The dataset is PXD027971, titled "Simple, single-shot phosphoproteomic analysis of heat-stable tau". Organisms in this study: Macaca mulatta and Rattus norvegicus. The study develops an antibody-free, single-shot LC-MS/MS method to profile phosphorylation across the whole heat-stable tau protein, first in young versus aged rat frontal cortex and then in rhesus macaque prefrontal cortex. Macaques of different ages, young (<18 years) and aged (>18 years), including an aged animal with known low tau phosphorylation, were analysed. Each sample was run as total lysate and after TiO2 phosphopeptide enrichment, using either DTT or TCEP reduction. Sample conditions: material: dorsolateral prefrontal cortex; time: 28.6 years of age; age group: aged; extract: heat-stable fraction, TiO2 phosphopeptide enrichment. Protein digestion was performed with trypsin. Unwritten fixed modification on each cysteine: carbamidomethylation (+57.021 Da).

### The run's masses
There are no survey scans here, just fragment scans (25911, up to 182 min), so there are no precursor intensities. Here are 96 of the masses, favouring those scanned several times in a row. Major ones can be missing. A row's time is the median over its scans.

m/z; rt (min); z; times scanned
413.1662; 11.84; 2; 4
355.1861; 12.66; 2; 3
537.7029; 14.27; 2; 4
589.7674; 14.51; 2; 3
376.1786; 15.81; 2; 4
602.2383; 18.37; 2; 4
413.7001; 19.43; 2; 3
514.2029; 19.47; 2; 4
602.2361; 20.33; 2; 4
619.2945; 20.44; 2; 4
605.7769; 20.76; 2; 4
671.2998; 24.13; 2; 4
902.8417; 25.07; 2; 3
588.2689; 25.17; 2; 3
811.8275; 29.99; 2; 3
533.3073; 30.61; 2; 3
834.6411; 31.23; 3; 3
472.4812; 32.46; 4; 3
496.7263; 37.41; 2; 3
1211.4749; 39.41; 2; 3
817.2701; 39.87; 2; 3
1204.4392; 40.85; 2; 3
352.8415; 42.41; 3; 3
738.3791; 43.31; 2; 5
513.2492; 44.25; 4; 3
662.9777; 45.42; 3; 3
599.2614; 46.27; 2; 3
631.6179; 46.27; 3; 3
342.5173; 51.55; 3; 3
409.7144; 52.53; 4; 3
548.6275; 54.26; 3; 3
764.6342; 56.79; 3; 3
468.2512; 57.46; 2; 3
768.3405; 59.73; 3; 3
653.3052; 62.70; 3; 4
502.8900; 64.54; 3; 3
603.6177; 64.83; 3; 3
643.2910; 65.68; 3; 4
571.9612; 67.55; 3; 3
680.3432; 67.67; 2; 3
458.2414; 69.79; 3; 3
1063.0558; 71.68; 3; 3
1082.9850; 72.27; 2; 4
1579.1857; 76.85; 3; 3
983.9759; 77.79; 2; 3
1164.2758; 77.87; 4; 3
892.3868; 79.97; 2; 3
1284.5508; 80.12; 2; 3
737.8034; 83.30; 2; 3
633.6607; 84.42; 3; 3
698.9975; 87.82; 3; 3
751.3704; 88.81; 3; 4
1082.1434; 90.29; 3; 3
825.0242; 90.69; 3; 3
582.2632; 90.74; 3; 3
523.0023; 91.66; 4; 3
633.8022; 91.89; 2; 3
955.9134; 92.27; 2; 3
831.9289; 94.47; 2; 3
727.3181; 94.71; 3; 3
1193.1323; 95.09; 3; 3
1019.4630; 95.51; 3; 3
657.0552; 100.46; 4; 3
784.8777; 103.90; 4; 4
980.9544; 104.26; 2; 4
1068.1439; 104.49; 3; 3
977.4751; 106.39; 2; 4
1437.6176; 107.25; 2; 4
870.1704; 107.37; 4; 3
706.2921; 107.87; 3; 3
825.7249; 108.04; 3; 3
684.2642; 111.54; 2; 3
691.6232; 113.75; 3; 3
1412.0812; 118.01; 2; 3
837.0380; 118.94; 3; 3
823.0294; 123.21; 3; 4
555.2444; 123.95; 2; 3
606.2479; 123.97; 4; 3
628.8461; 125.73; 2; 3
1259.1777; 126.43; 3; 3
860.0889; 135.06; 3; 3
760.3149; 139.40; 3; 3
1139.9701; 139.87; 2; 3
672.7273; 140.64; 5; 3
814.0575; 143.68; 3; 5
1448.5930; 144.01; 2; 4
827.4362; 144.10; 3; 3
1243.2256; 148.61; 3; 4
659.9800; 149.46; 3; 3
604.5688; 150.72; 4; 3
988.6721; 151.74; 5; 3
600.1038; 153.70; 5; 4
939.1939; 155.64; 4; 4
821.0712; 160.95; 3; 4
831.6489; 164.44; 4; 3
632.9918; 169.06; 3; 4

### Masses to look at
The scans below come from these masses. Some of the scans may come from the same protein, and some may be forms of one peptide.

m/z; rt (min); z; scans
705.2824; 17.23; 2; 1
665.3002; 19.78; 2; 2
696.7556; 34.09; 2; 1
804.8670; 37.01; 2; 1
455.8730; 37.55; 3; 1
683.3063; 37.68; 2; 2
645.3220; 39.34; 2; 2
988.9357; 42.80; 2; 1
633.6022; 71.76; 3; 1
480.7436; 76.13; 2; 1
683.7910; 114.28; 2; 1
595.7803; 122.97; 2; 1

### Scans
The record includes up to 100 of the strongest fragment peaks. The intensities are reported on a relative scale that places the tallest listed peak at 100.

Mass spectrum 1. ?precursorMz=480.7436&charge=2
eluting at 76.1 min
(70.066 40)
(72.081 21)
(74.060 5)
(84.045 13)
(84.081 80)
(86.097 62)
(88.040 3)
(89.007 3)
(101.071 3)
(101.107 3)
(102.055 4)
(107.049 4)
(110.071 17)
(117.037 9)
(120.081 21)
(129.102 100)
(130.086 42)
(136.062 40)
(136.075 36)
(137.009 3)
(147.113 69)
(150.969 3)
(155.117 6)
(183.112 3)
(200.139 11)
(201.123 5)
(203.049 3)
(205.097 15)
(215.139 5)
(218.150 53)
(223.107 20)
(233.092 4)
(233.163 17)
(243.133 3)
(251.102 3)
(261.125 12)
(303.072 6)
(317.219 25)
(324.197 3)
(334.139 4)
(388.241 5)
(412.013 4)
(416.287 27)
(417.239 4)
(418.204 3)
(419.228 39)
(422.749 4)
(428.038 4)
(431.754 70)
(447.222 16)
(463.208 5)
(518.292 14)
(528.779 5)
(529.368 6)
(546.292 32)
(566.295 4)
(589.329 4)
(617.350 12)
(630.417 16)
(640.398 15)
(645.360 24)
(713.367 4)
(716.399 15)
What it could be:
- S(ph)YTLVVAK | 95%
Peak assignments:
mz,ion
72.08,immonium V
74.06,immonium T
84.08,immonium K-NH3
86.10,immonium L/I
101.11,immonium K
129.10,y(1)-H2O
130.09,y(1)-NH3
136.08,immonium Y
147.11,y(1)
200.14,y(2)-H2O
201.12,y(2)-NH3
215.14,int TL
218.15,y(2)
233.09,b(2)-H3PO4
303.07,a(2)
317.22,y(3)
334.14,b(3)-H3PO4
388.24,y(7)-H2O 2+
416.29,y(4)
431.75,parent-H3PO4 2+
447.22,b(4)-H3PO4
529.37,y(5)
546.29,b(5)-H3PO4
630.42,y(6)
645.36,b(6)-H3PO4
716.40,b(7)-H3PO4

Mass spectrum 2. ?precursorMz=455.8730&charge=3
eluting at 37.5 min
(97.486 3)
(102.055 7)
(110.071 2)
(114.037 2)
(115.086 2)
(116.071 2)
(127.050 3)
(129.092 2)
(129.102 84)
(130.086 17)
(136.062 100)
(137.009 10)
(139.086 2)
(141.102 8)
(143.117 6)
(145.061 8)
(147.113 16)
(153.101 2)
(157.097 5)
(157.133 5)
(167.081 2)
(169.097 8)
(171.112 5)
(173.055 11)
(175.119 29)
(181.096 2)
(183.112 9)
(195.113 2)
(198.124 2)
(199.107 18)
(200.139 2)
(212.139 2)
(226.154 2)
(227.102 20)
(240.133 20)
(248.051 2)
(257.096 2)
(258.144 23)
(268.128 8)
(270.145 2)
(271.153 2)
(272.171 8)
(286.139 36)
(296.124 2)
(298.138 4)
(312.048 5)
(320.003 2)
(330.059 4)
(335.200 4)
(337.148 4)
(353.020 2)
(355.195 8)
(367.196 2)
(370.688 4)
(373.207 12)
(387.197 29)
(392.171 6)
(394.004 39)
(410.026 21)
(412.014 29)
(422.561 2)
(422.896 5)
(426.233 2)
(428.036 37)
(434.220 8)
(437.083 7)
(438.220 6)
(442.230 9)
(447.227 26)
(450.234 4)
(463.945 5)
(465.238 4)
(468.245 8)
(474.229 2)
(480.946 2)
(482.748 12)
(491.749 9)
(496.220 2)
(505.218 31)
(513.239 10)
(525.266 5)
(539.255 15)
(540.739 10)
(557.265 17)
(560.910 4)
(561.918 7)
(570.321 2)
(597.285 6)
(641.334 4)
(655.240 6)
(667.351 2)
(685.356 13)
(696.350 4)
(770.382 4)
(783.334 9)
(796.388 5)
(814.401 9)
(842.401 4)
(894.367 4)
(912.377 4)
What it could be:
- DGLAPEKT(ph)SPDR | 70%
- DGLAPEKTS(ph)PDR | 30%
Peak assignments (first sequence):
mz,ion
102.06,immonium E
145.06,a(2)
173.06,b(2)
175.12,y(1)
258.14,a(3)
268.13,b(3)-H2O
286.14,b(3)
298.14,int APE
355.20,int PEK
387.20,y(3)
392.17,y(6) 2+
426.23,int APEK
474.23,y(4)
491.75,y(9)-H3PO4 2+
496.22,y(8)-H2O 2+
505.22,y(8) 2+
540.74,y(9) 2+
557.27,y(5)-H3PO4
597.29,y(10) 2+
655.24,y(5)
685.36,y(6)-H3PO4
783.33,y(6)
814.40,y(7)-H3PO4
894.37,y(7)-H2O
912.38,y(7)

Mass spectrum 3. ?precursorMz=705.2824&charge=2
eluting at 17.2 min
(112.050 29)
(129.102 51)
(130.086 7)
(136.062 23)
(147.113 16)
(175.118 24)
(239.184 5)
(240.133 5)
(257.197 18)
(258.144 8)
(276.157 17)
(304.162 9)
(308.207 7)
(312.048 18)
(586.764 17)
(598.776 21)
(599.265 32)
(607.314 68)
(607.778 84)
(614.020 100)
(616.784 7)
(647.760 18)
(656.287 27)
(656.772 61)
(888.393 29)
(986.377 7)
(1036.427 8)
What it could be:
- KKS(ph)PSES(ph)TEEK | 40%
- KKS(ph)PS(ph)ESTEEK | 35%
- KKS(ph)PSEST(ph)EEK | 15%
Peak assignments (first sequence):
mz,ion
129.10,y(1)-H2O
130.09,y(1)-NH3
147.11,y(1)
239.18,b(2)-H2O
257.20,b(2)
258.14,y(2)-H2O
276.16,y(2)
656.29,parent-H3PO4 2+
888.39,y(8)-H3PO4
986.38,y(8)
1036.43,b(9)-H3PO4

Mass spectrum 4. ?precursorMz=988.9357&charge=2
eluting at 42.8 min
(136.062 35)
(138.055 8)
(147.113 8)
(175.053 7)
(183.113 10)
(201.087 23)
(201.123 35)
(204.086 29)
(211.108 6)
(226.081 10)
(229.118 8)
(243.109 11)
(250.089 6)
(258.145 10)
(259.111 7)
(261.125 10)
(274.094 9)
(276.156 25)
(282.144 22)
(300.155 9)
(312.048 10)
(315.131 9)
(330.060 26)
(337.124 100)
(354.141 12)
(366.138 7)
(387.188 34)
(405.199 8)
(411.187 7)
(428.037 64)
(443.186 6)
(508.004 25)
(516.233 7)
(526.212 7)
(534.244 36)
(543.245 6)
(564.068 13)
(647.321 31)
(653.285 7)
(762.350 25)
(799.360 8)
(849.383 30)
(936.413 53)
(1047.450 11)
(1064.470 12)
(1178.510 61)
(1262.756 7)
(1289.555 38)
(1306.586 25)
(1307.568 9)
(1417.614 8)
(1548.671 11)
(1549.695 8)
What it could be:
- EVAENQQNQSSDLEEEK | 99%
Peak assignments:
mz,ion
147.11,y(1)
201.09,int AE
201.12,a(2)
211.11,b(2)-H2O
229.12,b(2)
243.11,int NQ
258.15,y(2)-H2O
276.16,y(2)
282.14,b(3)-H2O
300.16,b(3)
315.13,int AEN
387.19,y(3)-H2O
405.20,y(3)
411.19,b(4)-H2O
443.19,int AENQ
516.23,y(4)-H2O
526.21,b(5)-NH3
534.24,y(4)
543.25,b(5)
647.32,y(5)
653.29,b(6)-H2O
762.35,y(6)
799.36,b(7)
849.38,y(7)
936.41,y(8)
1047.45,y(9)-NH3
1064.47,y(9)
1178.51,y(10)
1289.56,y(11)-NH3
1306.59,y(11)
1417.61,y(12)-NH3
1548.67,y(13)

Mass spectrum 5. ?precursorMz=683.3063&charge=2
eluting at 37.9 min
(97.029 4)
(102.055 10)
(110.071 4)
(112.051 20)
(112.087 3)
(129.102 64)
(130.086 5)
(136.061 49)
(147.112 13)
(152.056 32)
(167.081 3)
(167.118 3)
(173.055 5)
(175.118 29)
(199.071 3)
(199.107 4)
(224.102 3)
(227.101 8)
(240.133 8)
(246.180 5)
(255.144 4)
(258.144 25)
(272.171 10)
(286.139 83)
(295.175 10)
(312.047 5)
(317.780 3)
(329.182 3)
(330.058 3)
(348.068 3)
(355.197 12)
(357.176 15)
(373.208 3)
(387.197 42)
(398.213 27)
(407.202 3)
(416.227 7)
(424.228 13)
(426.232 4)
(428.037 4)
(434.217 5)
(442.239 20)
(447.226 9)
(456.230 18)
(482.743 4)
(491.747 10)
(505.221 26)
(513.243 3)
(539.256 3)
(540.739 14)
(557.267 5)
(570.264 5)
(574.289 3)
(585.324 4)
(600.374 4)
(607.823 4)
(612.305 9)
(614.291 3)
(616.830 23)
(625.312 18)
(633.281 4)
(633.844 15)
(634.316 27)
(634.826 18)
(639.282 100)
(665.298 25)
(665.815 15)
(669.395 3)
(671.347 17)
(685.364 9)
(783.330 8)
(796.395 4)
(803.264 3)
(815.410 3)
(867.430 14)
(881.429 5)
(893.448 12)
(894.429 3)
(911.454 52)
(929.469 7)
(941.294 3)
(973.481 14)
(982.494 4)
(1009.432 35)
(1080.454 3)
What it could be:
- DGLAPEKTS(ph)PDR | 90%
- DGLAPEKT(ph)SPDR | 10%
Peak assignments (first sequence):
mz,ion
102.06,immonium E
112.09,immonium R-NH3
173.06,b(2)
175.12,y(1)
258.14,a(3)
286.14,b(3)
329.18,a(4)
355.20,int PEK
357.18,b(4)
387.20,y(3)
426.23,int APEK
456.23,y(8)-H3PO4 2+
491.75,y(9)-H3PO4 2+
505.22,y(8) 2+
540.74,y(9) 2+
557.27,y(5)-H3PO4
634.32,parent-H3PO4 2+
685.36,y(6)-H3PO4
783.33,y(6)
881.43,b(9)-H3PO4
911.45,y(8)-H3PO4
982.49,y(9)-H3PO4
1009.43,y(8)

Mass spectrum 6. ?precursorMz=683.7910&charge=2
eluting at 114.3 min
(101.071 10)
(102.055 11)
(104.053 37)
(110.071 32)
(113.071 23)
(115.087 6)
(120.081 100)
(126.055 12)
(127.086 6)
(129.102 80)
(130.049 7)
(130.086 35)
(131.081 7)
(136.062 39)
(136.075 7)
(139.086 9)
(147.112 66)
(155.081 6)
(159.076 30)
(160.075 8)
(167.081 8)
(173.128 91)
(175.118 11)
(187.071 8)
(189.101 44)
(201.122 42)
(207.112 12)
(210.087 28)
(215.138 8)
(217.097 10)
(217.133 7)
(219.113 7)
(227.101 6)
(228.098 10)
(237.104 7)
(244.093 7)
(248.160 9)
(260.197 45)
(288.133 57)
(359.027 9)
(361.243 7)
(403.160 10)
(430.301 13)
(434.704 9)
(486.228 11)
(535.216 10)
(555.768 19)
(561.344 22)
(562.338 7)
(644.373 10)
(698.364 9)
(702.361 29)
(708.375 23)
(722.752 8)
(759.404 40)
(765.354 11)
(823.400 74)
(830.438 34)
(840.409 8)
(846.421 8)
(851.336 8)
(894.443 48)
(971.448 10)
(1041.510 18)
What it could be:
- ASS(ph)FADM(ox)MGILK | 95%
Peak assignments:
mz,ion
104.05,immonium M
120.08,immonium F
129.10,y(1)-H2O
130.09,y(1)-NH3
131.08,a(2)
147.11,y(1)
159.08,b(2)
228.10,b(3)-H3PO4
260.20,y(2)
430.30,y(4)
555.77,y(10)-H3PO4 2+
561.34,y(5)
708.38,y(6)
759.40,y(7)-CH4SO
823.40,y(7)
830.44,y(8)-CH4SO
894.44,y(8)
1041.51,y(9)

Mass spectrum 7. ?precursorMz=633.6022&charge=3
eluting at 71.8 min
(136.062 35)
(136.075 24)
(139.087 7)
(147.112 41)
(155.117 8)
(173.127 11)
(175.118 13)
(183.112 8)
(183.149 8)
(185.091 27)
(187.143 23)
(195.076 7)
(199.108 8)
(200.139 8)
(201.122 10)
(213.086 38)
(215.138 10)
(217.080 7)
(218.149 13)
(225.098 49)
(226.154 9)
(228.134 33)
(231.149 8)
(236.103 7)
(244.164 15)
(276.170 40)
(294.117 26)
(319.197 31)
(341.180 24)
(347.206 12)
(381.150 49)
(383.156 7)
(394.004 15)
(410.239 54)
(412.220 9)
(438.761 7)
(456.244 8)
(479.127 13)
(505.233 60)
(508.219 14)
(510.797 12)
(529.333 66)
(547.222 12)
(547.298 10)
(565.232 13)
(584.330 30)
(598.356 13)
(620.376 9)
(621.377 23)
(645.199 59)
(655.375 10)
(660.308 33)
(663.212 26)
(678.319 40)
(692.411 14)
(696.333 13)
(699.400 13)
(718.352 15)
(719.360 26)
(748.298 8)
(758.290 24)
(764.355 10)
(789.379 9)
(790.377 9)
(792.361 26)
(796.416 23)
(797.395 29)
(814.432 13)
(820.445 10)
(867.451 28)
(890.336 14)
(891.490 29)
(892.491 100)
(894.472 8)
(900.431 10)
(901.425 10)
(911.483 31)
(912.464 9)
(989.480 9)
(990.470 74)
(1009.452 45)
What it could be:
- SHS(ph)SPSLNPDTS(ph)PITAK | 50%
- SHSS(ph)PSLNPDTS(ph)PITAK | 45%
Peak assignments (first sequence):
mz,ion
147.11,y(1)
185.09,int SP
187.14,int IT-CO
200.14,y(2)-H2O
201.12,y(2)-NH3
213.09,int PD
215.14,int IT
217.08,int DT
218.15,y(2)
225.10,b(2)
228.13,int LN
294.12,b(3)-H3PO4
319.20,y(3)
381.15,b(4)-H3PO4
412.22,int PSLN
456.24,y(9)-H3PO4 2+
479.13,b(4)
505.23,y(9) 2+
529.33,y(5)
565.23,b(6)-H3PO4
598.36,y(6)-H3PO4
645.20,b(6)-H2O
663.21,b(6)
678.32,b(7)-H3PO4
696.33,y(6)
699.40,y(7)-H3PO4
758.29,b(7)-H2O
792.36,b(8)-H3PO4
814.43,y(8)-H3PO4
890.34,b(8)
911.48,y(9)-H3PO4
1009.45,y(9)

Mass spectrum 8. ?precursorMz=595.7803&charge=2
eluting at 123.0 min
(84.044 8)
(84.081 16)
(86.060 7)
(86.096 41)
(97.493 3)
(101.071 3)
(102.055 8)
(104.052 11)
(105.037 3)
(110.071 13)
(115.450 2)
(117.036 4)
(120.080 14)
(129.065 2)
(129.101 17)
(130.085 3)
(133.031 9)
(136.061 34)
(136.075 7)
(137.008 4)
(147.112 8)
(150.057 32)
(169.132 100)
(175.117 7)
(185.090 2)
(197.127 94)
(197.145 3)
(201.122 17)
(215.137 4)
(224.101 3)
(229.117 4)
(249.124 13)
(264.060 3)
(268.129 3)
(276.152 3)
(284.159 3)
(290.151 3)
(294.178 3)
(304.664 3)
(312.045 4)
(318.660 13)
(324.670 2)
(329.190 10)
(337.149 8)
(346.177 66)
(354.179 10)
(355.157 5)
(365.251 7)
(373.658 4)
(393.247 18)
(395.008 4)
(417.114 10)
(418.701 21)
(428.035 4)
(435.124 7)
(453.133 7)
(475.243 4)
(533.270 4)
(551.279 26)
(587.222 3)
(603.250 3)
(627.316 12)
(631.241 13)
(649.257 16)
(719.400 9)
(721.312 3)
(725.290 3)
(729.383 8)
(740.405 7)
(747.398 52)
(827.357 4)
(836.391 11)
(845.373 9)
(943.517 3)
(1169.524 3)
What it could be:
- SPTS(ph)PVPVPVM | 80%
- SPT(ph)SPVPVPVM | 15%
Peak assignments (first sequence):
mz,ion
104.05,immonium M
150.06,y(1)
185.09,b(2)
249.12,y(2)
268.13,b(3)-H2O
294.18,int PVP
346.18,y(3)
355.16,b(4)-H3PO4
393.25,int PVPV
435.12,b(4)-H2O
453.13,b(4)
551.28,b(6)-H3PO4
631.24,b(6)-H2O
649.26,b(6)
747.40,b(8)-H3PO4
827.36,b(8)-H2O
845.37,b(8)
943.52,b(10)-H3PO4

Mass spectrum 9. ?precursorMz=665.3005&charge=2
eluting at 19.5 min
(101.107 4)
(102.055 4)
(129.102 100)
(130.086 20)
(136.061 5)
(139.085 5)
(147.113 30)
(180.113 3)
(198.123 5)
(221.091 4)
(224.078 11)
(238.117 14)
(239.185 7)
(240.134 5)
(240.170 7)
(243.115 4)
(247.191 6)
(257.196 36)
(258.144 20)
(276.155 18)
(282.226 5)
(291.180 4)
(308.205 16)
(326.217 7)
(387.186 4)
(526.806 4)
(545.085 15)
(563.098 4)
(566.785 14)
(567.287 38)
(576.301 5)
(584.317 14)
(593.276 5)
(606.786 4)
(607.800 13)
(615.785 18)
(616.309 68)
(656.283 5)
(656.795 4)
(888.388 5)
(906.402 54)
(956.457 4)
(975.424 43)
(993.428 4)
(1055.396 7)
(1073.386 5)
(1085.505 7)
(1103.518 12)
What it could be:
- KKS(ph)PSESTEEK | 99%
Peak assignments:
mz,ion
101.11,a(1)
102.06,immonium E
129.10,y(1)-H2O
130.09,y(1)-NH3
147.11,y(1)
239.19,b(2)-H2O
240.17,b(2)-NH3
257.20,b(2)
258.14,y(2)-H2O
276.16,y(2)
326.22,b(3)-H3PO4
387.19,y(3)-H2O
593.28,y(5)
616.31,parent-H3PO4 2+
888.39,y(8)-H2O
906.40,y(8)
956.46,b(9)-H3PO4
975.42,y(9)-H3PO4
1055.40,y(9)-H2O
1085.51,b(10)-H3PO4
1103.52,y(10)-H3PO4

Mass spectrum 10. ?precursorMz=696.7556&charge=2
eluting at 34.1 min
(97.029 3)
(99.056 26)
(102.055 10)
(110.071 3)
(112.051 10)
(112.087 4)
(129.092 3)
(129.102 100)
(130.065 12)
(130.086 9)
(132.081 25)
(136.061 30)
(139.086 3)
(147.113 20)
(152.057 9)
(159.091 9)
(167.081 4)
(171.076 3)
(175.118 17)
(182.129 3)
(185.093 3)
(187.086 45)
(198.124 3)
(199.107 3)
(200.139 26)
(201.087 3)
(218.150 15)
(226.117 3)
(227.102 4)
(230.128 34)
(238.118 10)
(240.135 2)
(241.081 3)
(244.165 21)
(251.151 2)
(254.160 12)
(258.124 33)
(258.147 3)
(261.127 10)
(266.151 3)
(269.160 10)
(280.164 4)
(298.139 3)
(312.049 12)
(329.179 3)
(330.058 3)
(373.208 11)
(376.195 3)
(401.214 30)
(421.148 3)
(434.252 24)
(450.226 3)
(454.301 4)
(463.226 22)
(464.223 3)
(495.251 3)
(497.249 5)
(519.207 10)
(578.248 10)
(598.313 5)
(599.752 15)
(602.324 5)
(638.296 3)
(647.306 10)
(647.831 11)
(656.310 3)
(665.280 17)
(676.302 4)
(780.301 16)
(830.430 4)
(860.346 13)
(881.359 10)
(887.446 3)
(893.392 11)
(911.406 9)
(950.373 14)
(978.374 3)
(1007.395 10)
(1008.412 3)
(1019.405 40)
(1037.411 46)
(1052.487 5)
What it could be:
- AWSS(ph)TDSDSSNR | 90%
- AWS(ph)STDSDSSNR | 10%
Peak assignments (first sequence):
mz,ion
112.09,immonium R-NH3
159.09,immonium W
175.12,y(1)
230.13,a(2)
258.12,b(2)
376.20,y(3)
463.23,y(4)
519.21,y(10)-H3PO4 2+
578.25,y(5)
665.28,y(6)
780.30,y(7)
881.36,y(8)
950.37,y(9)-H3PO4
1037.41,y(10)-H3PO4

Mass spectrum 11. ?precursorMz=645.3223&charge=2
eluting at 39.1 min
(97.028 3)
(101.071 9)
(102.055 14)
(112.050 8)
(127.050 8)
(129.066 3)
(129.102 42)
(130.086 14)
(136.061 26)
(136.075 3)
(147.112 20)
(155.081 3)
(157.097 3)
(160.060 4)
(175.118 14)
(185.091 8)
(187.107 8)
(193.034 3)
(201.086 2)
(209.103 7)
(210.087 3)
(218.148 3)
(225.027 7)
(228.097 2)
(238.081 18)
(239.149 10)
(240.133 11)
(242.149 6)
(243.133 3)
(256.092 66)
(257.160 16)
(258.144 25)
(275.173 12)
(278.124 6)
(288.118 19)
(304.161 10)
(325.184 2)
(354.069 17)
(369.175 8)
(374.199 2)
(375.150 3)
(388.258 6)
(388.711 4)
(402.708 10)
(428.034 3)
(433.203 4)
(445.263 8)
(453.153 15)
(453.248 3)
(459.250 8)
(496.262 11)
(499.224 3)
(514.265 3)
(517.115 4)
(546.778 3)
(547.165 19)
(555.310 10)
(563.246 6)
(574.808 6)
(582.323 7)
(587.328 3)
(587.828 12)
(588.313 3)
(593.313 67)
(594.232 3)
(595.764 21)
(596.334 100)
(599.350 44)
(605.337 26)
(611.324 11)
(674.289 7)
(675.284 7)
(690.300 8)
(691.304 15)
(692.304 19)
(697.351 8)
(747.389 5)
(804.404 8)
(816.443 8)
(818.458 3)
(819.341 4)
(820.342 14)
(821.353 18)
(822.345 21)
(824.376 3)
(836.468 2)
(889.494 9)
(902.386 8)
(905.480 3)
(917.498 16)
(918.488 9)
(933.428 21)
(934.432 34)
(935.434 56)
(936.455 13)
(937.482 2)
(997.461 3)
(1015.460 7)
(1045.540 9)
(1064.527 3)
What it could be: no peptide assigned

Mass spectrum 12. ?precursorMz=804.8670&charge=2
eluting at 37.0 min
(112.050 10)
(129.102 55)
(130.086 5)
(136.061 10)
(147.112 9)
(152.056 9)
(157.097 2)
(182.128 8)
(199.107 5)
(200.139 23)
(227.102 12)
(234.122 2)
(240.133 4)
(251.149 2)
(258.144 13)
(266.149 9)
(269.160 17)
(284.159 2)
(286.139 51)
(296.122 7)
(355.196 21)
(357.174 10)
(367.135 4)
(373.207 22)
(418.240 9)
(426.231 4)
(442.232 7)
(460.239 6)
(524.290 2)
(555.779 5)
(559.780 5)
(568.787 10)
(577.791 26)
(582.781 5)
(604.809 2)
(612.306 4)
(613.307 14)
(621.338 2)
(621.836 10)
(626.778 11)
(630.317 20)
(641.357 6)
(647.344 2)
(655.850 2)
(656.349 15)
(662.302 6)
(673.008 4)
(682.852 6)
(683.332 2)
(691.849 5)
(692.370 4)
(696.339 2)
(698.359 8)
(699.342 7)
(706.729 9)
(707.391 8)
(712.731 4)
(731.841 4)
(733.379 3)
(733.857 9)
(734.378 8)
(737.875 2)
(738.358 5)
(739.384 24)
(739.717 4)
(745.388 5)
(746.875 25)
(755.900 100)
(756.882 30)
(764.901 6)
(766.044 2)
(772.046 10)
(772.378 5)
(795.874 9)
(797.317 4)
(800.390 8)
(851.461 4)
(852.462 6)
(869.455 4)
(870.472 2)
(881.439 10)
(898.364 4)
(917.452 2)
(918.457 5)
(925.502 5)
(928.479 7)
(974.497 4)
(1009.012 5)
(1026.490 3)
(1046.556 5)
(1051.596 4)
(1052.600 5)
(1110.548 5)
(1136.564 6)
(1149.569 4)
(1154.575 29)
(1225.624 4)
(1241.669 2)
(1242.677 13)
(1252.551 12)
Against scan 5, the neutral mass is about 243.12 Da heavier. Shared peaks include that scan's b(3) and b(4). Moved by the same mass, divided by the ion's charge: scan 5's y(1) to 418.24 (y(3) here), y(3) to 630.32 (y(5) here), y(8) to 1252.55 (y(10) here), y(8) 2+ to 626.78 (y(10) 2+ here), y(9) 2+ to 662.30 (y(11) 2+ here).
What it could be:
- DGLAPEKTS(ph)PDRDK | 99%
Peak assignments:
mz,ion
129.10,y(1)-H2O
130.09,y(1)-NH3
147.11,y(1)
258.14,a(3)
286.14,b(3)
355.20,int PEK
357.17,b(4)
418.24,y(3)
426.23,int APEK
577.79,y(10)-H3PO4 2+
612.31,y(5)-H2O
613.31,y(11)-H3PO4 2+
626.78,y(10) 2+
630.32,y(5)
662.30,y(11) 2+
698.36,y(13)-H3PO4 2+
699.34,y(6)-H3PO4
797.32,y(6)
800.39,y(7)-H3PO4
881.44,b(9)-H3PO4
898.36,y(7)
928.48,y(8)-H3PO4
1154.58,y(10)-H3PO4
1225.62,y(11)-H3PO4
1252.55,y(10)

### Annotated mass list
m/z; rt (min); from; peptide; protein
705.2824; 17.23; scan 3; KKS(ph)PSES(ph)TEEK (site uncertain); PSD3
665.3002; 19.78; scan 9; KKS(ph)PSESTEEK; PSD3
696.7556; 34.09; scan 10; AWSS(ph)TDSDSSNR (site uncertain); ARPP21
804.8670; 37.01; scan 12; DGLAPEKTS(ph)PDRDK; RSRC2
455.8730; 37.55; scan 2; DGLAPEKT(ph)SPDR (site uncertain); RSRC2
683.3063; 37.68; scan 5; DGLAPEKTS(ph)PDR (site uncertain); RSRC2
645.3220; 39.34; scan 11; unassigned; -
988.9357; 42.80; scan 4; EVAENQQNQSSDLEEEK; EPB41L2
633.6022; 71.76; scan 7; SHS(ph)SPSLNPDTS(ph)PITAK (site uncertain); PSD3
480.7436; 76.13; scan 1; S(ph)YTLVVAK; EPB41L2
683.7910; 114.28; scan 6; ASS(ph)FADM(ox)MGILK; Mitochondrial fission regulator (G7MHQ0)
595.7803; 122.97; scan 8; SPTS(ph)PVPVPVM (site uncertain); Prkcg

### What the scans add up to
- Scans 1 and 4: 2 peptides of Erythrocyte membrane protein band 4.1 like 2 (EPB41L2, F7BWK5). These scans cover residues 29-45 and 87-94 of its 1050 residues.
- Scans 2, 5 and 12: 2 peptides of Arginine/serine-rich coiled-coil protein 2 (RSRC2, H9ZCK2). These scans cover residues 9-22 of its 435 residues.
- Scans 3, 7 and 9: 2 peptides of Pleckstrin and Sec7 domain containing 3 (PSD3, A0A5F7ZP33). These scans cover residues 119-129 and 382-398 of its 421 residues.